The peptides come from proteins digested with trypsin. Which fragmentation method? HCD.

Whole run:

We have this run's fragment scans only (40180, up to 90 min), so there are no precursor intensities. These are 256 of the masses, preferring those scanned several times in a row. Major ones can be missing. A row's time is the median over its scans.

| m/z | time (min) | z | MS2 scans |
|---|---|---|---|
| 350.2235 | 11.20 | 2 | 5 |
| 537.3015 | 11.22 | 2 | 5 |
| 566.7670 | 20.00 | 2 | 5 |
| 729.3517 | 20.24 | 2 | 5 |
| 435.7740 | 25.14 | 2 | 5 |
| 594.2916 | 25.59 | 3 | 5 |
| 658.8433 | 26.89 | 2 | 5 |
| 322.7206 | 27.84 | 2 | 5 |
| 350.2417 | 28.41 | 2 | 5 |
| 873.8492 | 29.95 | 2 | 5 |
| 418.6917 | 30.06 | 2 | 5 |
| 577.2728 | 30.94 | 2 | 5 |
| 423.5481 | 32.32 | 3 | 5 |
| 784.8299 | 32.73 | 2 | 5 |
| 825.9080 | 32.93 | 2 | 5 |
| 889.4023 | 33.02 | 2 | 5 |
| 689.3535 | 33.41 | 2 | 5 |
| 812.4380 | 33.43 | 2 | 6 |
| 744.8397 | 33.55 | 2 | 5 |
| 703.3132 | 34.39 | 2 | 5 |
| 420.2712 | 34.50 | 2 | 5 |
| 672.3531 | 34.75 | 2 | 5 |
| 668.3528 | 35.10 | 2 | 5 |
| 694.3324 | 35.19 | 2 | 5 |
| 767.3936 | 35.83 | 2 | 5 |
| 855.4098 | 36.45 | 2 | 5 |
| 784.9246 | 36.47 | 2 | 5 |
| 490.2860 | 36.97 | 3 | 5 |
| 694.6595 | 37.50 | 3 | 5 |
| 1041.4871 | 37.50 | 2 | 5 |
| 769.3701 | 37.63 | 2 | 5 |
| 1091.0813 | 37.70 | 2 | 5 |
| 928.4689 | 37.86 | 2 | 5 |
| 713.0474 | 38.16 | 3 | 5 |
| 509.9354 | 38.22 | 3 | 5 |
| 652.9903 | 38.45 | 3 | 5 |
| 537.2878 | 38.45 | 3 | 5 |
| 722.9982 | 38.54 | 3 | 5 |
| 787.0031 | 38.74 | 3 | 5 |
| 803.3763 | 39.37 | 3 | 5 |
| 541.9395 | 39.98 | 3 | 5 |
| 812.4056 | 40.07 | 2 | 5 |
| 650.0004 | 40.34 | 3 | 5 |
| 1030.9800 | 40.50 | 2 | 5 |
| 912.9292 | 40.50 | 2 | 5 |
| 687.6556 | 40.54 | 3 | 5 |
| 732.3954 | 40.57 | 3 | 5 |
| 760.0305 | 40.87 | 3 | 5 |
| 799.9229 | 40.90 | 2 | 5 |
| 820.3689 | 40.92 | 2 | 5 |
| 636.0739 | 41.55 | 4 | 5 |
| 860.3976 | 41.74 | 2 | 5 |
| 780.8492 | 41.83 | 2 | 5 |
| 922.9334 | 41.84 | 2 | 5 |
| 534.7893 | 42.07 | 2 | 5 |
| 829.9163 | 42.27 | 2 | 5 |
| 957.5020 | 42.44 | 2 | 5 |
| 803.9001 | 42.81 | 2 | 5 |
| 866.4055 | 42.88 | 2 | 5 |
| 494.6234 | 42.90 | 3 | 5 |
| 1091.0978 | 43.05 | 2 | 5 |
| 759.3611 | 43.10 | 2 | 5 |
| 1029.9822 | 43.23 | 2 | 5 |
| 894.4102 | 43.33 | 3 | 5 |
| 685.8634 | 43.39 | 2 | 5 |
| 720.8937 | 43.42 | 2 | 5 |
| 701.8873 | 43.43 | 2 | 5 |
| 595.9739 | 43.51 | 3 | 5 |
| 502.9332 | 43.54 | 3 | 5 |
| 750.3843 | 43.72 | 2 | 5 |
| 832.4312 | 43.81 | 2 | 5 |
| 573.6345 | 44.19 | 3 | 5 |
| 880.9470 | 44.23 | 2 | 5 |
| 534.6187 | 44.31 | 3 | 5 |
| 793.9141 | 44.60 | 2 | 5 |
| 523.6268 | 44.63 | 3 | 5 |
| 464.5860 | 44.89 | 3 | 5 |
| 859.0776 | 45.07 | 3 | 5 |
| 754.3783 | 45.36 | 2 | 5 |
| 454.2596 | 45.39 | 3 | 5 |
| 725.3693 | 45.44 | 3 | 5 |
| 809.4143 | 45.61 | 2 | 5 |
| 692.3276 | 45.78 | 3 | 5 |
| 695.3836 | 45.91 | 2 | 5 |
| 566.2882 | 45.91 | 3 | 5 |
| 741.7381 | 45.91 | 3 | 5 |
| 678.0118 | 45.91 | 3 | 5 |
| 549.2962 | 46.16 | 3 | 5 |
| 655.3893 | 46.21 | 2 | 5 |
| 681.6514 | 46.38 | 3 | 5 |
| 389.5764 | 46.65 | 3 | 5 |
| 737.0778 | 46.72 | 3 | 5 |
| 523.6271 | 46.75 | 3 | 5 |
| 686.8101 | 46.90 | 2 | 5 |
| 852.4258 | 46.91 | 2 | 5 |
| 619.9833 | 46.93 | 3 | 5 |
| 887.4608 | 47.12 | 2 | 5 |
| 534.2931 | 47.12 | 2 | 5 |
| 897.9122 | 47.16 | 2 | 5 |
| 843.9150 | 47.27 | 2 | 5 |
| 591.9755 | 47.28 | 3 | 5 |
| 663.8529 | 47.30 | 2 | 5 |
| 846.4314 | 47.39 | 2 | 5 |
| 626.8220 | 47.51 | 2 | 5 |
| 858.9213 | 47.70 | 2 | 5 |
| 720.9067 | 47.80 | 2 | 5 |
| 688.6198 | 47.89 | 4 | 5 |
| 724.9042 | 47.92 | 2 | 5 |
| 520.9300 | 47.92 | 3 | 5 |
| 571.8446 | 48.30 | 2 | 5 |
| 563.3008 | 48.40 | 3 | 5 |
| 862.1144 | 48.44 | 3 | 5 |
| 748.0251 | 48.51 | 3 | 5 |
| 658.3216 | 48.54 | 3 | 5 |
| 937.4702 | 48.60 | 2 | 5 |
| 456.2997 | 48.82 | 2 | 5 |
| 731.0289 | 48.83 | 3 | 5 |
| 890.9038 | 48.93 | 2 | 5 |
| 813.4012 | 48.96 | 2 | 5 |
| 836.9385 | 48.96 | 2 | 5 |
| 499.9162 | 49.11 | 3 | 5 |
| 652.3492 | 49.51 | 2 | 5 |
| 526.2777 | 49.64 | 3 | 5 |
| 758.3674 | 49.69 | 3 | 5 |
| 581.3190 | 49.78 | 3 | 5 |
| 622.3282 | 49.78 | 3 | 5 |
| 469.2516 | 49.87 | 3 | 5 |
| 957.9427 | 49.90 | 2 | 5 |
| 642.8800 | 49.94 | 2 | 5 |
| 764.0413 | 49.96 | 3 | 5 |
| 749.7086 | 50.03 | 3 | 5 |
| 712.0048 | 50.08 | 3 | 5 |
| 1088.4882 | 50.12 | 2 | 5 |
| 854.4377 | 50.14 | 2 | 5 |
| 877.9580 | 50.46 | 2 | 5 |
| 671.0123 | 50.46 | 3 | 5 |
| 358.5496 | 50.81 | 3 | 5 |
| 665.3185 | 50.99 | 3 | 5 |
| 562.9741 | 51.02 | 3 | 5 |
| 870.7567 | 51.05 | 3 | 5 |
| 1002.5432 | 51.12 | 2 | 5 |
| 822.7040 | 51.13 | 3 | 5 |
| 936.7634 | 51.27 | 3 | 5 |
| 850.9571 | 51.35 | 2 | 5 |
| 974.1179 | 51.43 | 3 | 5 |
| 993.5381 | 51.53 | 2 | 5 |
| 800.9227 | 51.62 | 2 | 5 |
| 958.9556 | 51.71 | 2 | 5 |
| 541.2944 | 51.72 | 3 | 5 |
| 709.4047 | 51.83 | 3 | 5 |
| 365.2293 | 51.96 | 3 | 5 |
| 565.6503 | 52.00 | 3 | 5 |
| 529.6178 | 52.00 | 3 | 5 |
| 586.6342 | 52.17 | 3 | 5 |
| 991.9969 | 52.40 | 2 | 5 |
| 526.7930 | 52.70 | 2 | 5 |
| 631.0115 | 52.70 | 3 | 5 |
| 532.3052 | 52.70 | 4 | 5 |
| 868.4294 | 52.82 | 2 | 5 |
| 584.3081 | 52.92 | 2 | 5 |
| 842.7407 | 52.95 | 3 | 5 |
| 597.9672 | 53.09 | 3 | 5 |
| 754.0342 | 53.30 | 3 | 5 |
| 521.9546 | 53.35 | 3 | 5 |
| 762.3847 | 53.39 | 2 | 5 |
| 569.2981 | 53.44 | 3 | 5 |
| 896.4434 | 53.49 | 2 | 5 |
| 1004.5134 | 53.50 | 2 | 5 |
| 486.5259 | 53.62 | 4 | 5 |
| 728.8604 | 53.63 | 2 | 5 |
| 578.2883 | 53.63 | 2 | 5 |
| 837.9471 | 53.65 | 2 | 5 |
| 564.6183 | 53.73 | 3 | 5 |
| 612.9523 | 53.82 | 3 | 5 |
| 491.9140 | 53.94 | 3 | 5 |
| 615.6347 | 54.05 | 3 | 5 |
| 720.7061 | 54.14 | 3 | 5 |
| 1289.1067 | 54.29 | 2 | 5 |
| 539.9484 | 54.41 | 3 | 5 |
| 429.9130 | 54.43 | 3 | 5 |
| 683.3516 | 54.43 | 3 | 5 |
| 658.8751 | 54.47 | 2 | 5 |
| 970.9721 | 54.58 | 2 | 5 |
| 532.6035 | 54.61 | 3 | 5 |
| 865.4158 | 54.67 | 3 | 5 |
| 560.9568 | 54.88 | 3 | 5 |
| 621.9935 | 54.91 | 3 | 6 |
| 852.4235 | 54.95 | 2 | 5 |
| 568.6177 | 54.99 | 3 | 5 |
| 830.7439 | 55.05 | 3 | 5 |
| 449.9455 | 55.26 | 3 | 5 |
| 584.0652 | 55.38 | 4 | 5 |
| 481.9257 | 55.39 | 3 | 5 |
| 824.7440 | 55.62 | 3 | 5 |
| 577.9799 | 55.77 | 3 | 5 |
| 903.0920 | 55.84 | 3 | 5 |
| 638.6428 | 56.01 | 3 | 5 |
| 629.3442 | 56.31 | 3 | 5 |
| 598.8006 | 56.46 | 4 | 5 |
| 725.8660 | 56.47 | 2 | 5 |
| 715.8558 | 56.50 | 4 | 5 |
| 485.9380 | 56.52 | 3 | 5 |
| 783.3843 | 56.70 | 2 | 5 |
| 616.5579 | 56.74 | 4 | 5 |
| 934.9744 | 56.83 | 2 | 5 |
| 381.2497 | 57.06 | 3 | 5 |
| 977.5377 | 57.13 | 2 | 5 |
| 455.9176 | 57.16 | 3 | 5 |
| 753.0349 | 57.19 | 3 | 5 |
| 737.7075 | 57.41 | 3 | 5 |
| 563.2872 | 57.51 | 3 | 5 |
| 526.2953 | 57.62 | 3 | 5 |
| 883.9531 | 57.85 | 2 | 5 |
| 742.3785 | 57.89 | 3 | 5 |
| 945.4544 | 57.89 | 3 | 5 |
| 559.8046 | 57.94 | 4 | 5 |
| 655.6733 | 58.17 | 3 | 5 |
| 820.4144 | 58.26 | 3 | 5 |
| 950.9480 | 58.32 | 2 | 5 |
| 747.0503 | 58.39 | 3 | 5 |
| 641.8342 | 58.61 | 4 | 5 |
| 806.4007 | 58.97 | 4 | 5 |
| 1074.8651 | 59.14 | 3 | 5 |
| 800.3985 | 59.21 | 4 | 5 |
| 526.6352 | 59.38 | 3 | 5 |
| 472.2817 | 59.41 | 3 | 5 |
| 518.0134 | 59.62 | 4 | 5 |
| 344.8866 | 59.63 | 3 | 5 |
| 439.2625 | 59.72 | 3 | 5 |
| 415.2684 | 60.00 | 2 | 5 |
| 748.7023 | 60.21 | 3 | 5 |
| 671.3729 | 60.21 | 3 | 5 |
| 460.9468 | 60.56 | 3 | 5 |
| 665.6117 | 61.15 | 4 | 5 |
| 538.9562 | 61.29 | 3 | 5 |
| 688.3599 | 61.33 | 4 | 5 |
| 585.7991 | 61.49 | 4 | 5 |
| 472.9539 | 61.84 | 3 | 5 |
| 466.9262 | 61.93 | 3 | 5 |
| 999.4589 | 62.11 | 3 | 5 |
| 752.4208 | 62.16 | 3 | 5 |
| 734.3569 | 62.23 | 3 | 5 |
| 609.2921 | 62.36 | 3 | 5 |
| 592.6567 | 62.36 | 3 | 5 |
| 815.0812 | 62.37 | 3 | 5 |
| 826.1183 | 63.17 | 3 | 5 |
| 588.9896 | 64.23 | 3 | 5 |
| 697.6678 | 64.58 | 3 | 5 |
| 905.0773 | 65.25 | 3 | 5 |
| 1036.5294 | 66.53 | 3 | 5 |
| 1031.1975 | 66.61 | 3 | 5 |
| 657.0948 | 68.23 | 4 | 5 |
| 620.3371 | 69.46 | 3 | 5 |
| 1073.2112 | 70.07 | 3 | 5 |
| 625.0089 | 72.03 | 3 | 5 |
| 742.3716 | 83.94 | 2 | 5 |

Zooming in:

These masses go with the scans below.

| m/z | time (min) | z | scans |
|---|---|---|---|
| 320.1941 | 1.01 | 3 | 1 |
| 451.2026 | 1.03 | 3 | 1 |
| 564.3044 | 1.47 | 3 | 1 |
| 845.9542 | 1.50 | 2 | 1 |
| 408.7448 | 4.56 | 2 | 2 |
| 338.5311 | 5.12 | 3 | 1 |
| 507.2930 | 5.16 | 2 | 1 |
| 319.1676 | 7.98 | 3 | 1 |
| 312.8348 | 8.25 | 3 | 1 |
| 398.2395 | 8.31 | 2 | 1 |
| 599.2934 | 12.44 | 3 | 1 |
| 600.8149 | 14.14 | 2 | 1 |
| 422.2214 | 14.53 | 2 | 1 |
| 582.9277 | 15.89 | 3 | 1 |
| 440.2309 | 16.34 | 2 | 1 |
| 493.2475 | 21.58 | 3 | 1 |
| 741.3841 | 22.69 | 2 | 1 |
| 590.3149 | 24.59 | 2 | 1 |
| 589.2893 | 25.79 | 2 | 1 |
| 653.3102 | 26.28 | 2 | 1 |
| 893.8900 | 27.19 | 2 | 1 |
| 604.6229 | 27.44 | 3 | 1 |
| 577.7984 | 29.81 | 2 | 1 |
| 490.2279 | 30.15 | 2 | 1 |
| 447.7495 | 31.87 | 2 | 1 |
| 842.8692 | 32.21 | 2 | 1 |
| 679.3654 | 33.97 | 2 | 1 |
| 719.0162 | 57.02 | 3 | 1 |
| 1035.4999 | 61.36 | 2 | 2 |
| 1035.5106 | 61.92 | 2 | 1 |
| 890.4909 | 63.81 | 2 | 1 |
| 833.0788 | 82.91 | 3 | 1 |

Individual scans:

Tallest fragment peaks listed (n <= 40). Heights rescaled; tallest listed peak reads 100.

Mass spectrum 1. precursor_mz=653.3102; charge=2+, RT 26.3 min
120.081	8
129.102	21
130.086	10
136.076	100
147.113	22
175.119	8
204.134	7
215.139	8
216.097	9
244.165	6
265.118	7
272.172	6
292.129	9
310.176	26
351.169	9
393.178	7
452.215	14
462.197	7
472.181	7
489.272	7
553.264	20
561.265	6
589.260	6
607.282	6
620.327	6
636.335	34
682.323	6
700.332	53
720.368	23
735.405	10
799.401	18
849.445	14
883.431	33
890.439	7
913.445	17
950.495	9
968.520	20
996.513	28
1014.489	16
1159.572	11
Possible identities:
  AGYTNVFTTM[Oxidation]GK (confident)
Peak annotations:
120.081	8	immonium F
129.102	21	y1-H2O
130.086	10	y1-NH3
136.076	100	immonium Y
147.113	22	y1
175.119	8	?
204.134	7	y2
215.139	8	?
216.097	9	internal TN
244.165	6	?
265.118	7	internal YT
272.172	6	?
292.129	9	b3
310.176	26	?
351.169	9	y3
393.178	7	b4
452.215	14	y4
462.197	7	?
472.181	7	?
489.272	7	?
553.264	20	y5
561.265	6	?
589.260	6	b6-NH3
607.282	6	?
620.327	6	?
636.335	34	y6-CH4SO
682.323	6	y6-H2O
700.332	53	y6
720.368	23	?
735.405	10	y7-CH4SO
799.401	18	y7
849.445	14	y8-CH4SO
883.431	33	?
890.439	7	?
913.445	17	y8
950.495	9	y9-CH4SO
968.520	20	?
996.513	28	?
1014.489	16	y9
1159.572	11	?

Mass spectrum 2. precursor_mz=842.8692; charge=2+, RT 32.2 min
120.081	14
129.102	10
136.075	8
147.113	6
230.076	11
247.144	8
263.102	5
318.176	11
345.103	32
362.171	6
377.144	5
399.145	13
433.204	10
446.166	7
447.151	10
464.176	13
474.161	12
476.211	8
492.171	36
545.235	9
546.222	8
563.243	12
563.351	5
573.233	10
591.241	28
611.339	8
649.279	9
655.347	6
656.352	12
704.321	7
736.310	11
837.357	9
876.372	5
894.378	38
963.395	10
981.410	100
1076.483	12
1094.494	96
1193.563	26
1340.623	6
Possible identities:
  DGGDFVISGTSSEDGNK (confident)
Peak annotations:
120.081	14	immonium F
129.102	10	y1-H2O
136.075	8	?
147.113	6	y1
230.076	11	b3
247.144	8	internal FV
263.102	5	internal DF
318.176	11	y3
345.103	32	b4
362.171	6	internal DFV
377.144	5	internal GGDF
399.145	13	?
433.204	10	y4
446.166	7	?
447.151	10	?
464.176	13	a5
474.161	12	b5-H2O
476.211	8	?
492.171	36	b5
545.235	9	?
546.222	8	?
563.243	12	a6
563.351	5	?
573.233	10	b6-H2O
591.241	28	b6
611.339	8	?
649.279	9	y6
655.347	6	?
656.352	12	?
704.321	7	b7
736.310	11	y7
837.357	9	y8
876.372	5	y9-H2O
894.378	38	y9
963.395	10	y10-H2O
981.410	100	y10
1076.483	12	y11-H2O
1094.494	96	y11
1193.563	26	y12
1340.623	6	y13

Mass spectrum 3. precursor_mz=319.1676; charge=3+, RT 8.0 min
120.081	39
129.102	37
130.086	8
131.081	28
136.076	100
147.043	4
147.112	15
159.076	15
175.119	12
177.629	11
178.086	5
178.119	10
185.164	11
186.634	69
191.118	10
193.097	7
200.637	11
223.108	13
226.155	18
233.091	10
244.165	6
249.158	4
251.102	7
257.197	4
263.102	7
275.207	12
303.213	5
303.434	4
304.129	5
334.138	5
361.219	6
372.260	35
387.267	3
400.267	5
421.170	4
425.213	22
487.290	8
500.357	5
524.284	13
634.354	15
Possible identities:
  YSAFDPKK (confident)
Peak annotations:
120.081	39	immonium F
129.102	37	y1-H2O
130.086	8	y1-NH3
131.081	28	internal SA-CO
136.076	100	immonium Y
147.043	4	?
147.112	15	y1
159.076	15	internal SA
175.119	12	?
177.629	11	?
178.086	5	?
178.119	10	y3-NH3^2
185.164	11	?
186.634	69	y3^2
191.118	10	?
193.097	7	?
200.637	11	?
223.108	13	a2
226.155	18	internal PK
233.091	10	b2-H2O
244.165	6	?
249.158	4	?
251.102	7	b2
257.197	4	y2-H2O
263.102	7	internal FD
275.207	12	y2
303.213	5	?
303.434	4	?
304.129	5	b3-H2O
334.138	5	internal AFD
361.219	6	?
372.260	35	y3
387.267	3	?
400.267	5	?
421.170	4	internal SAFD
425.213	22	?
487.290	8	y4
500.357	5	?
524.284	13	?
634.354	15	y5

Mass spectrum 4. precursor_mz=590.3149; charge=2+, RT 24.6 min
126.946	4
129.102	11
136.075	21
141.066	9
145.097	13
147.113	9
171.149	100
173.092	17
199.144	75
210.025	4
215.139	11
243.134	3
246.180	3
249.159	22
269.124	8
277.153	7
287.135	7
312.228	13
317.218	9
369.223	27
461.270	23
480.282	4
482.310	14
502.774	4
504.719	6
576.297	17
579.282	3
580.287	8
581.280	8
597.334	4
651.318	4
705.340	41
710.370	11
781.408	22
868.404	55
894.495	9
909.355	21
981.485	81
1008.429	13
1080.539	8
Possible identities:
  VVLYEDGSAVK (confident)
Peak annotations:
126.946	4	?
129.102	11	y1-H2O
136.075	21	immonium Y
141.066	9	?
145.097	13	?
147.113	9	y1
171.149	100	a2
173.092	17	?
199.144	75	b2
210.025	4	?
215.139	11	?
243.134	3	?
246.180	3	y2
249.159	22	internal LY-CO
269.124	8	?
277.153	7	internal LY
287.135	7	?
312.228	13	b3
317.218	9	y3
369.223	27	?
461.270	23	y5
480.282	4	?
482.310	14	?
502.774	4	?
504.719	6	?
576.297	17	y6
579.282	3	?
580.287	8	?
581.280	8	?
597.334	4	?
651.318	4	?
705.340	41	y7
710.370	11	?
781.408	22	?
868.404	55	y8
894.495	9	?
909.355	21	?
981.485	81	y9
1008.429	13	?
1080.539	8	?
Likely also present: GTQLATEYGIK/2 at m/z 590.81, with 287.135 (b3) | 480.282 (y4) | 710.370 (y6) | 781.408 (y7) | 894.495 (y8)

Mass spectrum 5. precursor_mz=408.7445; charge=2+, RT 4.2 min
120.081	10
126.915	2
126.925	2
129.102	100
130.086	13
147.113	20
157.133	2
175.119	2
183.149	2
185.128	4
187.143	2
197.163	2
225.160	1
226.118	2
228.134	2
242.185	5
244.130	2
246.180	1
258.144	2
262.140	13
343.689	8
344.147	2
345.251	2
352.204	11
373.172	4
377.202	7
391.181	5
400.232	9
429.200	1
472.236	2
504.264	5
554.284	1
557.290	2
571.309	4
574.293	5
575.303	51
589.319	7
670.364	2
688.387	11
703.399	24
Possible identities:
  IKALEDK (fairly confident)
Peak annotations:
120.081	10	?
126.915	2	?
126.925	2	?
129.102	100	y1-H2O
130.086	13	y1-NH3
147.113	20	y1
157.133	2	internal AL-CO
175.119	2	?
183.149	2	?
185.128	4	internal AL
187.143	2	?
197.163	2	?
225.160	1	b2-NH3
226.118	2	?
228.134	2	?
242.185	5	b2
244.130	2	y2-H2O
246.180	1	?
258.144	2	?
262.140	13	y2
343.689	8	y6-NH3^2
344.147	2	?
345.251	2	?
352.204	11	y6^2
373.172	4	y3-H2O
377.202	7	?
391.181	5	y3
400.232	9	p-NH3^2
429.200	1	internal ALED
472.236	2	?
504.264	5	y4
554.284	1	?
557.290	2	y5-H2O
571.309	4	?
574.293	5	?
575.303	51	y5
589.319	7	?
670.364	2	?
688.387	11	?
703.399	24	y6
Likely also present: KEDVVVK/2 at m/z 408.74, with 246.180 (y2) | 258.144 (b2) | 345.251 (y3) | 472.236 (b4) | 571.309 (b5) | 688.387 (y6)

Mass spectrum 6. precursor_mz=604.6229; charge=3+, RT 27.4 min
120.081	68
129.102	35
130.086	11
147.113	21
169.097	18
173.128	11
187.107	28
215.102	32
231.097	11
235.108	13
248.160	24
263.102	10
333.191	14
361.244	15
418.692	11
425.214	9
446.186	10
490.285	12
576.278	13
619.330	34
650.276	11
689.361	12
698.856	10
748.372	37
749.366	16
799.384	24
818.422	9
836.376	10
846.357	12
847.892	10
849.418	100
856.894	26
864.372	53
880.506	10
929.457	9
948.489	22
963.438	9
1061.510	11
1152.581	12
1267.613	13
Possible identities:
  VDSDKDGFVTEEELTK (confident)
Peak annotations:
120.081	68	immonium F
129.102	35	y1-H2O
130.086	11	y1-NH3
147.113	21	y1
169.097	18	?
173.128	11	?
187.107	28	a2
215.102	32	b2
231.097	11	internal TE
235.108	13	?
248.160	24	y2
263.102	10	?
333.191	14	?
361.244	15	y3
418.692	11	?
425.214	9	y7^2
446.186	10	internal DSDK
490.285	12	y4
576.278	13	?
619.330	34	y5
650.276	11	?
689.361	12	?
698.856	10	?
748.372	37	y6
749.366	16	?
799.384	24	y14^2
818.422	9	?
836.376	10	a8
846.357	12	b8-H2O
847.892	10	y15-H2O^2
849.418	100	y7
856.894	26	y15^2
864.372	53	b8
880.506	10	?
929.457	9	?
948.489	22	y8
963.438	9	b9
1061.510	11	?
1152.581	12	y10
1267.613	13	y11

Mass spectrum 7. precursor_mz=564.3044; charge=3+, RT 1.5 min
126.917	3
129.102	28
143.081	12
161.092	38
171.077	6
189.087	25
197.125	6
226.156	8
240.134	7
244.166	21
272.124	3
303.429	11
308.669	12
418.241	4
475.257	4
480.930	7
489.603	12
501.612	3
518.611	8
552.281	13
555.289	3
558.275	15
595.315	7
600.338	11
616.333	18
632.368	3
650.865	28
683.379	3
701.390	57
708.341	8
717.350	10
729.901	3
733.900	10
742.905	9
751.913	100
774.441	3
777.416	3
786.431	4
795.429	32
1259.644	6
Possible identities:
  TSTTTTRPTKPSSTPK (confident)
Peak annotations:
126.917	3	?
129.102	28	y1-H2O
143.081	12	?
161.092	38	a2
171.077	6	b2-H2O
189.087	25	b2
197.125	6	?
226.156	8	y2-H2O
240.134	7	?
244.166	21	y2
272.124	3	b3-H2O
303.429	11	?
308.669	12	y6^2
418.241	4	?
475.257	4	?
480.930	7	?
489.603	12	?
501.612	3	y14^3
518.611	8	?
552.281	13	?
555.289	3	?
558.275	15	?
595.315	7	?
600.338	11	y11^2
616.333	18	y6
632.368	3	?
650.865	28	y12^2
683.379	3	?
701.390	57	y13^2
708.341	8	?
717.350	10	?
729.901	3	?
733.900	10	?
742.905	9	y14-H2O^2
751.913	100	y14^2
774.441	3	?
777.416	3	?
786.431	4	y15-H2O^2
795.429	32	y15^2
1259.644	6	?

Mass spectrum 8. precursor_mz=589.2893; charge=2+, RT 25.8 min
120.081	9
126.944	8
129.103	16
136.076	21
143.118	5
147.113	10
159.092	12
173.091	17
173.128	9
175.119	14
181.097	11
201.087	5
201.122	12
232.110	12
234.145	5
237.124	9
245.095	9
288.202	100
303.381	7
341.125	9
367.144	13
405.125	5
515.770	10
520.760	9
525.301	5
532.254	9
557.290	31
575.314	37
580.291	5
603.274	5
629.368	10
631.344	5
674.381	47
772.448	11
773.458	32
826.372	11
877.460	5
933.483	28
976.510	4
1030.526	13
Possible identities:
  M[Oxidation]PC[Carbamidomethyl]VVTADLR (confident)
Peak annotations:
120.081	9	?
126.944	8	?
129.103	16	?
136.076	21	?
143.118	5	?
147.113	10	?
159.092	12	?
173.091	17	internal TA
173.128	9	internal VT-CO
175.119	14	y1
181.097	11	b2-CH4SO
201.087	5	?
201.122	12	internal VT
232.110	12	?
234.145	5	?
237.124	9	?
245.095	9	b2
288.202	100	y2
303.381	7	?
341.125	9	b3-CH4SO
367.144	13	?
405.125	5	b3
515.770	10	y9^2
520.760	9	?
525.301	5	?
532.254	9	?
557.290	31	p-CH4SO^2
575.314	37	y5
580.291	5	?
603.274	5	?
629.368	10	?
631.344	5	?
674.381	47	y6
772.448	11	?
773.458	32	y7
826.372	11	b8-CH4SO
877.460	5	?
933.483	28	y8
976.510	4	?
1030.526	13	y9

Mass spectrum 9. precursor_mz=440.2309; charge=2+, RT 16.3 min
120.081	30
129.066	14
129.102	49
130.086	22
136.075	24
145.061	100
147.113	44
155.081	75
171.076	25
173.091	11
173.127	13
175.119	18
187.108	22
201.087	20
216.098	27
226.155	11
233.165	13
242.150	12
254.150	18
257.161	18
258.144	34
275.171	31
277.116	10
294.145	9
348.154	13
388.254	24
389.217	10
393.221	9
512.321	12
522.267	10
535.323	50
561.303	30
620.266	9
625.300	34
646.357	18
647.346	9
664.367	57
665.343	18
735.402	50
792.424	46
Possible identities:
  SGAEFLQK (confident)
Peak annotations:
120.081	30	immonium F
129.066	14	internal GA
129.102	49	y1-H2O
130.086	22	y1-NH3
136.075	24	?
145.061	100	b2
147.113	44	y1
155.081	75	?
171.076	25	?
173.091	11	internal AE-CO
173.127	13	?
175.119	18	?
187.108	22	?
201.087	20	internal AE
216.098	27	b3
226.155	11	?
233.165	13	?
242.150	12	internal LQ
254.150	18	?
257.161	18	y2-H2O
258.144	34	y2-NH3
275.171	31	y2
277.116	10	internal EF
294.145	9	?
348.154	13	internal AEF
388.254	24	y3
389.217	10	internal FLQ
393.221	9	?
512.321	12	?
522.267	10	?
535.323	50	y4
561.303	30	?
620.266	9	?
625.300	34	?
646.357	18	y5-H2O
647.346	9	?
664.367	57	y5
665.343	18	?
735.402	50	y6
792.424	46	y7

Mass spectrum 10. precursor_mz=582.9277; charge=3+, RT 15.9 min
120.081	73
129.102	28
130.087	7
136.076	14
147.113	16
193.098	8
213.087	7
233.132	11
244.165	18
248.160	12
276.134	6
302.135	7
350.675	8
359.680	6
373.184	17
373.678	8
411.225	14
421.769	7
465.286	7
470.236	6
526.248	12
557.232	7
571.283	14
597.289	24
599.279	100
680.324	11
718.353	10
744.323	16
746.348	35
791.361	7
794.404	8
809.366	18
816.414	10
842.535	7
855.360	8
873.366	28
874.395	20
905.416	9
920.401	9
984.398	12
Possible identities:
  SREPEFQEM[Oxidation]ADYTK (confident)
Peak annotations:
120.081	73	immonium F
129.102	28	y1-H2O
130.087	7	y1-NH3
136.076	14	immonium Y
147.113	16	y1
193.098	8	?
213.087	7	?
233.132	11	?
244.165	18	?
248.160	12	y2
276.134	6	internal FQ
302.135	7	?
350.675	8	?
359.680	6	?
373.184	17	b3
373.678	8	b6^2
411.225	14	y3
421.769	7	?
465.286	7	?
470.236	6	b4
526.248	12	y4
557.232	7	?
571.283	14	a5
597.289	24	y5
599.279	100	b5
680.324	11	y6-CH4SO
718.353	10	a6
744.323	16	y6
746.348	35	b6
791.361	7	?
794.404	8	?
809.366	18	y7-CH4SO
816.414	10	?
842.535	7	?
855.360	8	y7-H2O
873.366	28	y7
874.395	20	?
905.416	9	?
920.401	9	?
984.398	12	y8-NH3

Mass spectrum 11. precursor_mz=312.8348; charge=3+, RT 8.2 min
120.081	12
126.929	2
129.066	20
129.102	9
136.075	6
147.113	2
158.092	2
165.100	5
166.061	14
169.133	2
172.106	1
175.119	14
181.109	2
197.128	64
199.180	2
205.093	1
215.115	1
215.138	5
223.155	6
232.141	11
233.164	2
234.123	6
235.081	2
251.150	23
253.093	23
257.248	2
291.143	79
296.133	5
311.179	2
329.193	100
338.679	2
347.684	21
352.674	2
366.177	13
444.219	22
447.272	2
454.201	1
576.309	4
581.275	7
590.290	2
Possible identities:
  EIIHDPGR (confident)
Peak annotations:
120.081	12	?
126.929	2	?
129.066	20	?
129.102	9	?
136.075	6	?
147.113	2	?
158.092	2	y1-NH3
165.100	5	y3^2
166.061	14	?
169.133	2	?
172.106	1	?
175.119	14	y1
181.109	2	?
197.128	64	?
199.180	2	?
205.093	1	?
215.115	1	y2-NH3
215.138	5	a2
223.155	6	internal IH-CO
232.141	11	y2
233.164	2	?
234.123	6	?
235.081	2	?
251.150	23	internal IH
253.093	23	internal HD
257.248	2	?
291.143	79	y5^2
296.133	5	?
311.179	2	?
329.193	100	y3
338.679	2	y6-H2O^2
347.684	21	y6^2
352.674	2	?
366.177	13	internal IHD
444.219	22	y4
447.272	2	?
454.201	1	?
576.309	4	?
581.275	7	y5
590.290	2	b5-H2O

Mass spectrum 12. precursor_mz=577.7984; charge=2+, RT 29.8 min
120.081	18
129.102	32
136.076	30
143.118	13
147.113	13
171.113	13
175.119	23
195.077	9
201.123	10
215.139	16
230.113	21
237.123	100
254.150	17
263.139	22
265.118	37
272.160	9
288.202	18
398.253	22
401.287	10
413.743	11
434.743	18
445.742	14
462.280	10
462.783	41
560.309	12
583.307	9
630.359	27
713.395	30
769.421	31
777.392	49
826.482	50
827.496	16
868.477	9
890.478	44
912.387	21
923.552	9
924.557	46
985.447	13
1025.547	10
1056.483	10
Possible identities:
  TYIM[Oxidation]NDIIR (confident)
Peak annotations:
120.081	18	?
129.102	32	?
136.076	30	immonium Y
143.118	13	?
147.113	13	?
171.113	13	?
175.119	23	y1
195.077	9	?
201.123	10	?
215.139	16	?
230.113	21	?
237.123	100	a2
254.150	17	?
263.139	22	?
265.118	37	b2
272.160	9	?
288.202	18	y2
398.253	22	?
401.287	10	y3
413.743	11	y7-CH4SO^2
434.743	18	?
445.742	14	y7^2
462.280	10	?
462.783	41	?
560.309	12	?
583.307	9	?
630.359	27	y5
713.395	30	y6-CH4SO
769.421	31	?
777.392	49	y6
826.482	50	y7-CH4SO
827.496	16	?
868.477	9	?
890.478	44	y7
912.387	21	?
923.552	9	?
924.557	46	?
985.447	13	?
1025.547	10	?
1056.483	10	?

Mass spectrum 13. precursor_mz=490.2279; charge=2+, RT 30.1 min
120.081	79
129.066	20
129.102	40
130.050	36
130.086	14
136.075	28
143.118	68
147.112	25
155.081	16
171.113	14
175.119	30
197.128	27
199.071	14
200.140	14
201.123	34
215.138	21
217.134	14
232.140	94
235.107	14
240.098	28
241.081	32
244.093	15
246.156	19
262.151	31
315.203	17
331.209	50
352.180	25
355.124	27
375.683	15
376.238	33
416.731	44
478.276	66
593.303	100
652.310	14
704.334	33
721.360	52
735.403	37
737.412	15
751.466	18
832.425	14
Possible identities:
  [Acetyl]-SEQDFVGR (confident)
Peak annotations:
120.081	79	immonium F
129.066	20	?
129.102	40	?
130.050	36	b1
130.086	14	?
136.075	28	?
143.118	68	?
147.112	25	?
155.081	16	?
171.113	14	?
175.119	30	y1
197.128	27	?
199.071	14	?
200.140	14	?
201.123	34	?
215.138	21	?
217.134	14	?
232.140	94	y2
235.107	14	?
240.098	28	?
241.081	32	b2-H2O
244.093	15	internal QD
246.156	19	?
262.151	31	?
315.203	17	?
331.209	50	y3
352.180	25	y6-H2O^2
355.124	27	?
375.683	15	?
376.238	33	?
416.731	44	?
478.276	66	y4
593.303	100	y5
652.310	14	?
704.334	33	y6-NH3
721.360	52	y6
735.403	37	?
737.412	15	?
751.466	18	?
832.425	14	?

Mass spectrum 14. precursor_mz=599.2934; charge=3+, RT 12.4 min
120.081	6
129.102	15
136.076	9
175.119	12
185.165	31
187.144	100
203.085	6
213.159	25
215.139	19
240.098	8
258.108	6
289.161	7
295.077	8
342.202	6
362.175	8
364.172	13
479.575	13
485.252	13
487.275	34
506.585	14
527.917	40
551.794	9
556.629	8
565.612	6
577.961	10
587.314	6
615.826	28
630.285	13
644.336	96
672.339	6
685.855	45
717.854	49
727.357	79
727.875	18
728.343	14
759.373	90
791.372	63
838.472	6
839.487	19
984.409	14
Possible identities:
  TIM[Oxidation]M[Oxidation]GGAEPTRTETIR (confident)
Peak annotations:
120.081	6	?
129.102	15	?
136.076	9	?
175.119	12	y1
185.165	31	?
187.144	100	a2
203.085	6	?
213.159	25	?
215.139	19	b2
240.098	8	internal GAE-H2O
258.108	6	internal GAE
289.161	7	?
295.077	8	internal M[Oxidation]M[Oxidation]
342.202	6	?
362.175	8	b3
364.172	13	?
479.575	13	?
485.252	13	?
487.275	34	y8^2
506.585	14	?
527.917	40	y14^3
551.794	9	y9^2
556.629	8	?
565.612	6	y15^3
577.961	10	p-CH4SO^3
587.314	6	y10^2
615.826	28	y11^2
630.285	13	?
644.336	96	y12^2
672.339	6	?
685.855	45	y13-CH4SO^2
717.854	49	y13^2
727.357	79	?
727.875	18	?
728.343	14	?
759.373	90	y14-CH4SO^2
791.372	63	y14^2
838.472	6	?
839.487	19	?
984.409	14	?

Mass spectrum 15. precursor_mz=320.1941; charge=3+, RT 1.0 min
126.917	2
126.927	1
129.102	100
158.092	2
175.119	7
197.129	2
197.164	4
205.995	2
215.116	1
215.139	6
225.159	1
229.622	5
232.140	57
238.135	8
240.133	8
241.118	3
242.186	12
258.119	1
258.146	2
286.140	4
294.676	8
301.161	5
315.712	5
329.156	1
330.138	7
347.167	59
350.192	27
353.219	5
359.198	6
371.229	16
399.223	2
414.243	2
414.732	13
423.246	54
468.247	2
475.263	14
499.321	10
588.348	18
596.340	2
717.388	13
Possible identities:
  LKELKN[Deamidated]GR (confident)
Peak annotations:
126.917	2	?
126.927	1	?
129.102	100	?
158.092	2	y1-NH3
175.119	7	y1
197.129	2	?
197.164	4	?
205.995	2	?
215.116	1	y2-NH3
215.139	6	?
225.159	1	b2-NH3
229.622	5	y4-NH3^2
232.140	57	y2
238.135	8	y4^2
240.133	8	internal KE-H2O
241.118	3	?
242.186	12	b2
258.119	1	?
258.146	2	internal KE
286.140	4	?
294.676	8	y5^2
301.161	5	?
315.712	5	?
329.156	1	y3-H2O
330.138	7	y3-NH3
347.167	59	y3
350.192	27	y6-H2O^2
353.219	5	b3-H2O
359.198	6	y6^2
371.229	16	b3
399.223	2	?
414.243	2	y7-H2O^2
414.732	13	y7-NH3^2
423.246	54	y7^2
468.247	2	?
475.263	14	y4
499.321	10	internal KELK
588.348	18	y5
596.340	2	?
717.388	13	y6

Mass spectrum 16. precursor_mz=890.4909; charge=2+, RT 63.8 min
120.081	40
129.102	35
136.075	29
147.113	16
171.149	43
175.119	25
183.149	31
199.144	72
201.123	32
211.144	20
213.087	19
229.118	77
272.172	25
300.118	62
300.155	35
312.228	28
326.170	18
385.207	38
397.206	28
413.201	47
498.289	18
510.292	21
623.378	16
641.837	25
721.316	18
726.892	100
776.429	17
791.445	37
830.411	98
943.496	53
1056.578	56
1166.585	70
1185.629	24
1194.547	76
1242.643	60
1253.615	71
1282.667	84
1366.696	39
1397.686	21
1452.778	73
Possible identities:
  VEVPLGELLGNNQIER (fairly confident)
Peak annotations:
120.081	40	?
129.102	35	?
136.075	29	?
147.113	16	?
171.149	43	?
175.119	25	y1
183.149	31	?
199.144	72	?
201.123	32	a2
211.144	20	?
213.087	19	?
229.118	77	b2
272.172	25	?
300.118	62	?
300.155	35	internal LGE
312.228	28	?
326.170	18	internal EVP
385.207	38	?
397.206	28	internal PLGE
413.201	47	?
498.289	18	?
510.292	21	internal PLGEL
623.378	16	internal PLGELL
641.837	25	?
721.316	18	?
726.892	100	y13^2
776.429	17	y14^2
791.445	37	?
830.411	98	y7
943.496	53	y8
1056.578	56	y9
1166.585	70	?
1185.629	24	y10
1194.547	76	?
1242.643	60	y11
1253.615	71	?
1282.667	84	?
1366.696	39	?
1397.686	21	?
1452.778	73	y13

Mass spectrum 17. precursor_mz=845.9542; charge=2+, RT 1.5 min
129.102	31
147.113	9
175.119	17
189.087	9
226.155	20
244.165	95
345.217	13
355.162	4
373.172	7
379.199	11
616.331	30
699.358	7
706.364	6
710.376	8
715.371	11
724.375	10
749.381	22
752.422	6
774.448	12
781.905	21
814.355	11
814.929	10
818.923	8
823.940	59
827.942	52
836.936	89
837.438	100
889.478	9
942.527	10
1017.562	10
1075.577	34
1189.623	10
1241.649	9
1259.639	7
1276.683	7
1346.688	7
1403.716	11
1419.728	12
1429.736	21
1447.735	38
The same neutral mass as scan 7, at another charge and at about the same time. Recurring here: that scan's b2, y2 and y6.
Possible identities:
  TSTTTTRPTKPSSTPK (fairly confident)
Peak annotations:
129.102	31	y1-H2O
147.113	9	y1
175.119	17	?
189.087	9	b2
226.155	20	y2-H2O
244.165	95	y2
345.217	13	y3
355.162	4	?
373.172	7	b4-H2O
379.199	11	?
616.331	30	y6
699.358	7	?
706.364	6	?
710.376	8	?
715.371	11	b14-H2O^2
724.375	10	b14^2
749.381	22	b7
752.422	6	?
774.448	12	?
781.905	21	?
814.355	11	?
814.929	10	?
818.923	8	?
823.940	59	?
827.942	52	?
836.936	89	?
837.438	100	p-NH3^2
889.478	9	?
942.527	10	y9
1017.562	10	?
1075.577	34	b10
1189.623	10	?
1241.649	9	b12-H2O
1259.639	7	?
1276.683	7	?
1346.688	7	b13
1403.716	11	?
1419.728	12	?
1429.736	21	b14-H2O
1447.735	38	b14

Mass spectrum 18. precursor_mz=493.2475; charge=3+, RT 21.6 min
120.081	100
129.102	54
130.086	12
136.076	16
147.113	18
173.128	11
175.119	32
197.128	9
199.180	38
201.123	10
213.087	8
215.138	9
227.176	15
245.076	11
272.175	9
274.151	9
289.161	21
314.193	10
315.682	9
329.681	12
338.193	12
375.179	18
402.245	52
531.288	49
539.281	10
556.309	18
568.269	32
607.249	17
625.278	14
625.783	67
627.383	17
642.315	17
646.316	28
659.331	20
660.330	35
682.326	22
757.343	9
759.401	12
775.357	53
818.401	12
Possible identities:
  LLDSIADSDRSER as its M+1 isotope (fairly confident)
Peak annotations:
120.081	100	?
129.102	54	?
130.086	12	?
136.076	16	?
147.113	18	?
173.128	11	?
175.119	32	y1
197.128	9	?
199.180	38	a2
201.123	10	?
213.087	8	?
215.138	9	?
227.176	15	b2
245.076	11	?
272.175	9	?
274.151	9	y4^2
289.161	21	?
314.193	10	?
315.682	9	?
329.681	12	?
338.193	12	?
375.179	18	y6^2
402.245	52	?
531.288	49	?
539.281	10	?
556.309	18	?
568.269	32	y10^2
607.249	17	?
625.278	14	?
625.783	67	y11^2
627.383	17	?
642.315	17	?
646.316	28	?
659.331	20	?
660.330	35	?
682.326	22	y12^2
757.343	9	?
759.401	12	?
775.357	53	?
818.401	12	?
Likely also present: M[Oxidation]RAAC[Carbamidomethyl]LIDEVQR/3 at m/z 493.25, with 402.245 (y3) | 531.288 (y4) | 646.316 (y5) | 759.401 (y6)

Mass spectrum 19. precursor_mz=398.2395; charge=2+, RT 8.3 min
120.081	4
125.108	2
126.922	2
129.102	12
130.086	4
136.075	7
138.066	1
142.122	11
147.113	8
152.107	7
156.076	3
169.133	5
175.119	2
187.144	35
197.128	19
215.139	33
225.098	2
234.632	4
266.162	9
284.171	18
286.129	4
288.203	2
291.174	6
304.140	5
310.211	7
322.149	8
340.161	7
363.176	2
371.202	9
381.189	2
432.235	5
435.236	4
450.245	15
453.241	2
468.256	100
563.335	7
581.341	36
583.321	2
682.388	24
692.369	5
Possible identities:
  LTIPSHK (leaning)
  ITLPSHK (doubtful)
Mass alone cannot separate the I and L versions.
Peak annotations, assuming the first:
120.081	4	?
125.108	2	?
126.922	2	?
129.102	12	y1-H2O
130.086	4	y1-NH3
136.075	7	?
138.066	1	?
142.122	11	?
147.113	8	y1
152.107	7	?
156.076	3	?
169.133	5	?
175.119	2	?
187.144	35	a2
197.128	19	b2-H2O
215.139	33	b2
225.098	2	internal SH
234.632	4	y4^2
266.162	9	y2-H2O
284.171	18	y2
286.129	4	?
288.203	2	?
291.174	6	y5^2
304.140	5	internal PSH-H2O
310.211	7	b3-H2O
322.149	8	internal PSH
340.161	7	?
363.176	2	?
371.202	9	y3
381.189	2	?
432.235	5	?
435.236	4	internal IPSH
450.245	15	y4-H2O
453.241	2	?
468.256	100	y4
563.335	7	y5-H2O
581.341	36	y5
583.321	2	?
682.388	24	y6
692.369	5	?

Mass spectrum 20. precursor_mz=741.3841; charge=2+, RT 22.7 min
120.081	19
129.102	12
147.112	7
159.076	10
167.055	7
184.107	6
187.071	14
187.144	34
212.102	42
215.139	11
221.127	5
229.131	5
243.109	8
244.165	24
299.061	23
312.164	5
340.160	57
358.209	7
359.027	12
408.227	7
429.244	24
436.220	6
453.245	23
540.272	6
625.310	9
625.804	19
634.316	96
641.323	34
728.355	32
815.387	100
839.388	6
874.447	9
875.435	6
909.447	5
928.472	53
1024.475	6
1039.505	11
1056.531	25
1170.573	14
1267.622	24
Possible identities:
  TLPNQLSSPDANPK (confident)
Peak annotations:
120.081	19	?
129.102	12	y1-H2O
147.112	7	y1
159.076	10	internal DA-CO
167.055	7	?
184.107	6	internal PN-CO
187.071	14	internal DA
187.144	34	a2
212.102	42	internal PN
215.139	11	b2
221.127	5	?
229.131	5	?
243.109	8	internal NQ
244.165	24	y2
299.061	23	?
312.164	5	?
340.160	57	internal PNQ
358.209	7	y3
359.027	12	?
408.227	7	b4-H2O
429.244	24	y4
436.220	6	?
453.245	23	internal LPNQ
540.272	6	internal PNQLS
625.310	9	y12-H2O^2
625.804	19	y12-NH3^2
634.316	96	y12^2
641.323	34	y6
728.355	32	y7
815.387	100	y8
839.388	6	?
874.447	9	?
875.435	6	?
909.447	5	?
928.472	53	y9
1024.475	6	?
1039.505	11	y10-NH3
1056.531	25	y10
1170.573	14	y11
1267.622	24	y12

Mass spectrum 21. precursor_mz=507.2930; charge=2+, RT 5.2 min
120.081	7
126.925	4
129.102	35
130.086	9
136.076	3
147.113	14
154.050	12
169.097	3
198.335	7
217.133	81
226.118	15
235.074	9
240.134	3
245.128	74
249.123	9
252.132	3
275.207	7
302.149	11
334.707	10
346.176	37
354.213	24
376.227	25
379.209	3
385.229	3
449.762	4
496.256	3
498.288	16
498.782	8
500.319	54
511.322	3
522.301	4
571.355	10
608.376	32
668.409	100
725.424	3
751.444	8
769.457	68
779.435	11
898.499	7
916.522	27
Possible identities:
  PFTPAPQKK (confident)
Peak annotations:
120.081	7	immonium F
126.925	4	?
129.102	35	y1-H2O
130.086	9	y1-NH3
136.076	3	?
147.113	14	y1
154.050	12	?
169.097	3	internal PA
198.335	7	?
217.133	81	a2
226.118	15	internal PQ
235.074	9	?
240.134	3	?
245.128	74	b2
249.123	9	internal FT
252.132	3	?
275.207	7	y2
302.149	11	?
334.707	10	y6^2
346.176	37	b3
354.213	24	internal PQK
376.227	25	y7-H2O^2
379.209	3	?
385.229	3	y7^2
449.762	4	y8-H2O^2
496.256	3	b5-H2O
498.288	16	p-H2O^2
498.782	8	p-NH3^2
500.319	54	y4
511.322	3	?
522.301	4	internal PAPQK
571.355	10	y5
608.376	32	?
668.409	100	y6
725.424	3	?
751.444	8	y7-H2O
769.457	68	y7
779.435	11	?
898.499	7	?
916.522	27	y8

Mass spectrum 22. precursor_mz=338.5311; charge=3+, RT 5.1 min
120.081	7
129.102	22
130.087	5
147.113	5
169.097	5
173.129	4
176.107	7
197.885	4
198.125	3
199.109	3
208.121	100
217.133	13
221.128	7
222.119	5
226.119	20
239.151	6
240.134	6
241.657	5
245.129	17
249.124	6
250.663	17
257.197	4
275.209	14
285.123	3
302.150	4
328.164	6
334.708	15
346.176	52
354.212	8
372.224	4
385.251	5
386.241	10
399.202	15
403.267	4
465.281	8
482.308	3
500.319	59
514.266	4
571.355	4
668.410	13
The same neutral mass as scan 21, in a different charge state and at about the same time. Recurring here: scan 21's b2, b3, y1, y2, y4, y5, y6 and y6^2.
Possible identities:
  PFTPAPQKK (confident)
Peak annotations:
120.081	7	immonium F
129.102	22	y1-H2O
130.087	5	y1-NH3
147.113	5	y1
169.097	5	internal PA
173.129	4	?
176.107	7	?
197.885	4	?
198.125	3	internal PQ-CO
199.109	3	internal TP
208.121	100	?
217.133	13	a2
221.128	7	internal FT-CO
222.119	5	?
226.119	20	internal PQ
239.151	6	?
240.134	6	?
241.657	5	?
245.129	17	b2
249.124	6	internal FT
250.663	17	y4^2
257.197	4	y2-H2O
275.209	14	y2
285.123	3	?
302.150	4	?
328.164	6	b3-H2O
334.708	15	y6^2
346.176	52	b3
354.212	8	internal PQK
372.224	4	?
385.251	5	?
386.241	10	y3-NH3
399.202	15	?
403.267	4	y3
465.281	8	?
482.308	3	y4-H2O
500.319	59	y4
514.266	4	b5
571.355	4	y5
668.410	13	y6

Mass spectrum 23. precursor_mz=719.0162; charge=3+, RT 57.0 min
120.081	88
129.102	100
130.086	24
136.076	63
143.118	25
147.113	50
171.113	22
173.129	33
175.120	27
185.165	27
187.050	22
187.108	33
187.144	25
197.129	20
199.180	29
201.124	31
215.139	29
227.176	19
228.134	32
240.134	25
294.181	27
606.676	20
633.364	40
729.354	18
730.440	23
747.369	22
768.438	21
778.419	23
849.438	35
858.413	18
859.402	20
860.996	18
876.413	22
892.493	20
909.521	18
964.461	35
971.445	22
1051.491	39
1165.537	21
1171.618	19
Possible identities:
  EKFDNIELNSDESPELFK as its M+1 isotope (confident)
Peak annotations:
120.081	88	immonium F
129.102	100	y1-H2O
130.086	24	y1-NH3
136.076	63	?
143.118	25	?
147.113	50	y1
171.113	22	?
173.129	33	?
175.120	27	?
185.165	27	?
187.050	22	?
187.108	33	?
187.144	25	?
197.129	20	?
199.180	29	?
201.124	31	?
215.139	29	?
227.176	19	?
228.134	32	?
240.134	25	b2-H2O
294.181	27	y2
606.676	20	?
633.364	40	y5
729.354	18	b6-H2O
730.440	23	?
747.369	22	b6
768.438	21	?
778.419	23	?
849.438	35	y7
858.413	18	b7-H2O
859.402	20	?
860.996	18	?
876.413	22	b7
892.493	20	?
909.521	18	?
964.461	35	y8
971.445	22	?
1051.491	39	y9
1165.537	21	y10
1171.618	19	?

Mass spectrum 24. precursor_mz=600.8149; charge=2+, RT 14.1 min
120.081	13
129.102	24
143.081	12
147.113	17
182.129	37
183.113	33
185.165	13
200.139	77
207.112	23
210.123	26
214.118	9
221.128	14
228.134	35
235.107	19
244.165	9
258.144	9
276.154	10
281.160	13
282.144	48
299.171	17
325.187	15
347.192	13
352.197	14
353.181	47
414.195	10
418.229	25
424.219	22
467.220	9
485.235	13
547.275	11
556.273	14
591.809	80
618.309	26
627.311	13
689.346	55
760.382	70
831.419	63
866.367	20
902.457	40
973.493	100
Possible identities: unassigned

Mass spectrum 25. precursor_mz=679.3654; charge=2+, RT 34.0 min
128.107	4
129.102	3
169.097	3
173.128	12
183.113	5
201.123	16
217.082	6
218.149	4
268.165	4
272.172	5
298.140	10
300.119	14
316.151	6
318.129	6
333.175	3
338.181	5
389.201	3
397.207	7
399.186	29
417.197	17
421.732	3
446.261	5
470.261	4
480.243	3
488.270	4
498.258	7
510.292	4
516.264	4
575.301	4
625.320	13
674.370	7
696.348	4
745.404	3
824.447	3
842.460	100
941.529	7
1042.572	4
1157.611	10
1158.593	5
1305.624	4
Possible identities:
  VTDTVPAVELDAK (confident)
Peak annotations:
128.107	4	?
129.102	3	y1-H2O
169.097	3	internal PA
173.128	12	a2
183.113	5	b2-H2O
201.123	16	b2
217.082	6	internal TD
218.149	4	y2
268.165	4	internal VPA
272.172	5	?
298.140	10	b3-H2O
300.119	14	internal TDT-H2O
316.151	6	b3
318.129	6	internal TDT
333.175	3	y3
338.181	5	?
389.201	3	a4
397.207	7	internal PAVE
399.186	29	b4-H2O
417.197	17	b4
421.732	3	y8^2
446.261	5	y4
470.261	4	?
480.243	3	?
488.270	4	a5
498.258	7	b5-H2O
510.292	4	internal PAVEL
516.264	4	b5
575.301	4	y5
625.320	13	internal PAVELD
674.370	7	y6
696.348	4	?
745.404	3	y7
824.447	3	y8-H2O
842.460	100	y8
941.529	7	y9
1042.572	4	y10
1157.611	10	y11
1158.593	5	?
1305.624	4	?

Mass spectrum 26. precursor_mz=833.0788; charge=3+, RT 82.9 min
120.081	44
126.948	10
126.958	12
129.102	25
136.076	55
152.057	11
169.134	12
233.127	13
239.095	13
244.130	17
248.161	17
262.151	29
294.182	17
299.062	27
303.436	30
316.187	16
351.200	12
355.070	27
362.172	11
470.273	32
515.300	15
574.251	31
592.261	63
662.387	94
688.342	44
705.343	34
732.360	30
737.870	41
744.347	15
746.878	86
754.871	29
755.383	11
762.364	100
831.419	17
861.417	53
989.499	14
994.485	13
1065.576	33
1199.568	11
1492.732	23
Possible identities: unassigned

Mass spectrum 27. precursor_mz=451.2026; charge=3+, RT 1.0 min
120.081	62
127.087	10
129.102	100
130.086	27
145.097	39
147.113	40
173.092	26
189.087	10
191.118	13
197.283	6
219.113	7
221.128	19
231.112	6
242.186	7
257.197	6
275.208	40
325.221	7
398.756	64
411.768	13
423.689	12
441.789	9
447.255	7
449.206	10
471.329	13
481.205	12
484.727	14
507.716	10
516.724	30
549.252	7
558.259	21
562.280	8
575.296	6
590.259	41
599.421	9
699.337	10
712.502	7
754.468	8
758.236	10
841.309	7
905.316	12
Possible identities:
  ATFADM[Oxidation]HDGDKK (confident)
Peak annotations:
120.081	62	immonium F
127.087	10	?
129.102	100	y1-H2O
130.086	27	y1-NH3
145.097	39	a2
147.113	40	y1
173.092	26	b2
189.087	10	?
191.118	13	internal FA-CO
197.283	6	?
219.113	7	internal FA
221.128	19	?
231.112	6	?
242.186	7	?
257.197	6	y2-H2O
275.208	40	y2
325.221	7	?
398.756	64	?
411.768	13	?
423.689	12	y7^2
441.789	9	?
447.255	7	y4
449.206	10	y8-CH4SO^2
471.329	13	?
481.205	12	y8^2
484.727	14	y9-CH4SO^2
507.716	10	y9-H2O^2
516.724	30	y9^2
549.252	7	?
558.259	21	y10-CH4SO^2
562.280	8	y5
575.296	6	?
590.259	41	y10^2
599.421	9	?
699.337	10	y6
712.502	7	?
754.468	8	?
758.236	10	?
841.309	7	?
905.316	12	?

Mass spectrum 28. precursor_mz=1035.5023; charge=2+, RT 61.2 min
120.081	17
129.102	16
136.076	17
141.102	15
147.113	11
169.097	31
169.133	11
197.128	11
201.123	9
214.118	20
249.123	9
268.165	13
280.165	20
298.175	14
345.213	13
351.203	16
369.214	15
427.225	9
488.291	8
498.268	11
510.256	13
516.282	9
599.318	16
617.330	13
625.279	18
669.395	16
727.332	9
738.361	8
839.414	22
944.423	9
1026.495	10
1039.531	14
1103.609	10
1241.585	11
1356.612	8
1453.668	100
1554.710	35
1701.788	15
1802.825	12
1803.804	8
Possible identities:
  APVTFTPDSDSITIDFTDK (confident)
Peak annotations:
120.081	17	immonium F
129.102	16	y1-H2O
136.076	17	?
141.102	15	a2
147.113	11	y1
169.097	31	b2
169.133	11	internal PV-CO
197.128	11	internal PV
201.123	9	internal VT
214.118	20	?
249.123	9	internal TF
268.165	13	b3
280.165	20	internal PVT-H2O
298.175	14	internal PVT
345.213	13	?
351.203	16	b4-H2O
369.214	15	b4
427.225	9	?
488.291	8	?
498.268	11	b5-H2O
510.256	13	y4
516.282	9	b5
599.318	16	b6-H2O
617.330	13	b6
625.279	18	y5
669.395	16	?
727.332	9	y13^2
738.361	8	y6
839.414	22	y7
944.423	9	?
1026.495	10	p-H2O^2
1039.531	14	y9
1103.609	10	?
1241.585	11	y11
1356.612	8	y12
1453.668	100	y13
1554.710	35	y14
1701.788	15	y15
1802.825	12	y16
1803.804	8	?

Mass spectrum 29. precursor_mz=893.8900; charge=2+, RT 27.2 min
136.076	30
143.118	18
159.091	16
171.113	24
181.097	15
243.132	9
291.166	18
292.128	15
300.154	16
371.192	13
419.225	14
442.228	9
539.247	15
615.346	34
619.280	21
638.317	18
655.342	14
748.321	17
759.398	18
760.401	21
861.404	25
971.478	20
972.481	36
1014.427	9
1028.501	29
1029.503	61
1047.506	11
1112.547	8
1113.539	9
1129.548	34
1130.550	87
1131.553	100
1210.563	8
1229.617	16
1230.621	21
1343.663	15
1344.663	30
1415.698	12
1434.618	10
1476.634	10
Possible identities:
  LEWTDQSNQM[Oxidation]YAER (tentative)
Peak annotations:
136.076	30	immonium Y
143.118	18	?
159.091	16	immonium W
171.113	24	?
181.097	15	?
243.132	9	b2
291.166	18	?
292.128	15	?
300.154	16	?
371.192	13	?
419.225	14	?
442.228	9	?
539.247	15	?
615.346	34	?
619.280	21	?
638.317	18	?
655.342	14	?
748.321	17	?
759.398	18	?
760.401	21	?
861.404	25	?
971.478	20	?
972.481	36	?
1014.427	9	y8
1028.501	29	?
1029.503	61	?
1047.506	11	?
1112.547	8	?
1113.539	9	?
1129.548	34	?
1130.550	87	?
1131.553	100	?
1210.563	8	?
1229.617	16	?
1230.621	21	?
1343.663	15	?
1344.663	30	?
1415.698	12	?
1434.618	10	?
1476.634	10	?
Likely also present: GLEAANVTGPDGSPVQGSK/2 at m/z 892.45, with 171.113 (b2) | 291.166 (y3) | 300.154 (b3) | 371.192 (b4) | 419.225 (y4) | 442.228 (b5) | 615.346 (y6) | 655.342 (b7) | 759.398 (y8) | 971.478 (y10) | 1028.501 (y11) | 1129.548 (y12)

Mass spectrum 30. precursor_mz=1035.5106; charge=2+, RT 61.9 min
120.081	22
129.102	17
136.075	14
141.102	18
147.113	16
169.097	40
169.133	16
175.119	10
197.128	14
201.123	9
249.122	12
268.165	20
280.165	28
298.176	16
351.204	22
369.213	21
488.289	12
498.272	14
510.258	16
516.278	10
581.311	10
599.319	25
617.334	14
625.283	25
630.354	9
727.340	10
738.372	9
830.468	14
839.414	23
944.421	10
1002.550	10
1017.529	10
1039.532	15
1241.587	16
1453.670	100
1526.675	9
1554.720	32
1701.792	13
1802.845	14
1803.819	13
The same precursor as scan 28. Shared peaks include scan 28's y7, y9, y11, y13, y13^2, y14, y15 and y16.
Possible identities:
  APVTFTPDSDSITIDFTDK (fairly confident)
Peak annotations:
120.081	22	immonium F
129.102	17	y1-H2O
136.075	14	?
141.102	18	a2
147.113	16	y1
169.097	40	b2
169.133	16	internal PV-CO
175.119	10	?
197.128	14	internal PV
201.123	9	internal VT
249.122	12	internal TF
268.165	20	b3
280.165	28	internal PVT-H2O
298.176	16	internal PVT
351.204	22	b4-H2O
369.213	21	b4
488.289	12	a5
498.272	14	b5-H2O
510.258	16	y4
516.278	10	b5
581.311	10	?
599.319	25	b6-H2O
617.334	14	b6
625.283	25	y5
630.354	9	?
727.340	10	y13^2
738.372	9	y6
830.468	14	?
839.414	23	y7
944.421	10	?
1002.550	10	?
1017.529	10	?
1039.532	15	y9
1241.587	16	y11
1453.670	100	y13
1526.675	9	?
1554.720	32	y14
1701.792	13	y15
1802.845	14	y16
1803.819	13	?

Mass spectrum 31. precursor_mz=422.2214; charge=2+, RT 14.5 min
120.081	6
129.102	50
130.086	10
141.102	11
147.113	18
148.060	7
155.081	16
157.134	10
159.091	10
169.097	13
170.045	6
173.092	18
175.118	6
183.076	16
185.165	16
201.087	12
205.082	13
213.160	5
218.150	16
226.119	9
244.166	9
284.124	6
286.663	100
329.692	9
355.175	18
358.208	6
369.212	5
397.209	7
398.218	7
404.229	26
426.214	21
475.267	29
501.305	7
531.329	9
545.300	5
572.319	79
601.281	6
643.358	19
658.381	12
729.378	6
Possible identities:
  EAAPAWAK (confident)
Peak annotations:
120.081	6	?
129.102	50	y1-H2O
130.086	10	y1-NH3
141.102	11	internal AP-CO
147.113	18	y1
148.060	7	?
155.081	16	?
157.134	10	?
159.091	10	immonium W
169.097	13	internal AP
170.045	6	?
173.092	18	a2
175.118	6	?
183.076	16	b2-H2O
185.165	16	?
201.087	12	b2
205.082	13	?
213.160	5	?
218.150	16	y2
226.119	9	?
244.166	9	?
284.124	6	?
286.663	100	y5^2
329.692	9	?
355.175	18	internal PAW
358.208	6	?
369.212	5	?
397.209	7	?
398.218	7	?
404.229	26	y3
426.214	21	internal APAW
475.267	29	y4
501.305	7	?
531.329	9	?
545.300	5	?
572.319	79	y5
601.281	6	?
643.358	19	y6
658.381	12	?
729.378	6	?

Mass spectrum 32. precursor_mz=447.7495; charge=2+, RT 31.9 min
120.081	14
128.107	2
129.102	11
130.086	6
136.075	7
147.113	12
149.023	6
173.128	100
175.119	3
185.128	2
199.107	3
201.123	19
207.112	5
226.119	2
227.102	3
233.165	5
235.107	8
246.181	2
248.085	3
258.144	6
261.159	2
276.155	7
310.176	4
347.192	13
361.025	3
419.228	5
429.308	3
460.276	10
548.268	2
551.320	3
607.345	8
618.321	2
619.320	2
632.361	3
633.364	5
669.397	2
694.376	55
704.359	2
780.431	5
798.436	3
Possible identities:
  SLSFLAEK (confident)
Peak annotations:
120.081	14	immonium F
128.107	2	?
129.102	11	y1-H2O
130.086	6	y1-NH3
136.075	7	?
147.113	12	y1
149.023	6	?
173.128	100	a2
175.119	3	?
185.128	2	internal LA
199.107	3	?
201.123	19	b2
207.112	5	internal SF-CO
226.119	2	?
227.102	3	?
233.165	5	internal FL-CO
235.107	8	internal SF
246.181	2	?
248.085	3	?
258.144	6	y2-H2O
261.159	2	internal FL
276.155	7	y2
310.176	4	?
347.192	13	y3
361.025	3	?
419.228	5	internal SFLA
429.308	3	?
460.276	10	y4
548.268	2	?
551.320	3	?
607.345	8	y5
618.321	2	?
619.320	2	?
632.361	3	?
633.364	5	?
669.397	2	?
694.376	55	y6
704.359	2	?
780.431	5	?
798.436	3	?

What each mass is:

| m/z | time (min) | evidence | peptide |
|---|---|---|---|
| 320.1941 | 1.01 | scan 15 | LKELKN[Deamidated]GR |
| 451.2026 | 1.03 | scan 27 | ATFADM[Oxidation]HDGDKK |
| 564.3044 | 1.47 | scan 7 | TSTTTTRPTKPSSTPK |
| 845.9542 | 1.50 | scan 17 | TSTTTTRPTKPSSTPK |
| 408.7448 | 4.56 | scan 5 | IKALEDK |
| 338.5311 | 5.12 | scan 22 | PFTPAPQKK |
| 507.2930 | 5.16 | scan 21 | PFTPAPQKK |
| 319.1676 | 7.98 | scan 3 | YSAFDPKK |
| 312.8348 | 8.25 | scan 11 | EIIHDPGR |
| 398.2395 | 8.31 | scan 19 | LTIPSHK (I or L uncertain) |
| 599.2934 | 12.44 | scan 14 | TIM[Oxidation]M[Oxidation]GGAEPTRTETIR |
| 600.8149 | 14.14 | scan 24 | no label |
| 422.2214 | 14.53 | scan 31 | EAAPAWAK |
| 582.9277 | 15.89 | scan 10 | SREPEFQEM[Oxidation]ADYTK |
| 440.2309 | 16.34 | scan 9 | SGAEFLQK |
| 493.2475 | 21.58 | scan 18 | LLDSIADSDRSER as its M+1 isotope |
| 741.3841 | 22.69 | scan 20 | TLPNQLSSPDANPK |
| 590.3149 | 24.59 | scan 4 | VVLYEDGSAVK |
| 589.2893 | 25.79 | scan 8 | M[Oxidation]PC[Carbamidomethyl]VVTADLR |
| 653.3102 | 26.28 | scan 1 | AGYTNVFTTM[Oxidation]GK |
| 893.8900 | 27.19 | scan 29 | LEWTDQSNQM[Oxidation]YAER (uncertain) |
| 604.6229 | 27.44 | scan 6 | VDSDKDGFVTEEELTK |
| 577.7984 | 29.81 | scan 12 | TYIM[Oxidation]NDIIR |
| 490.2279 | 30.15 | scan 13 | [Acetyl]-SEQDFVGR |
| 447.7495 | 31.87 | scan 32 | SLSFLAEK |
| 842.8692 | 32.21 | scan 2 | DGGDFVISGTSSEDGNK |
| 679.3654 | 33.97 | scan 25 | VTDTVPAVELDAK |
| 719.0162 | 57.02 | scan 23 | EKFDNIELNSDESPELFK as its M+1 isotope |
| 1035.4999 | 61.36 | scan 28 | APVTFTPDSDSITIDFTDK |
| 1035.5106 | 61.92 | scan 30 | APVTFTPDSDSITIDFTDK |
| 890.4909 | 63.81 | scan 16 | VEVPLGELLGNNQIER |
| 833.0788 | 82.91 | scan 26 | no label |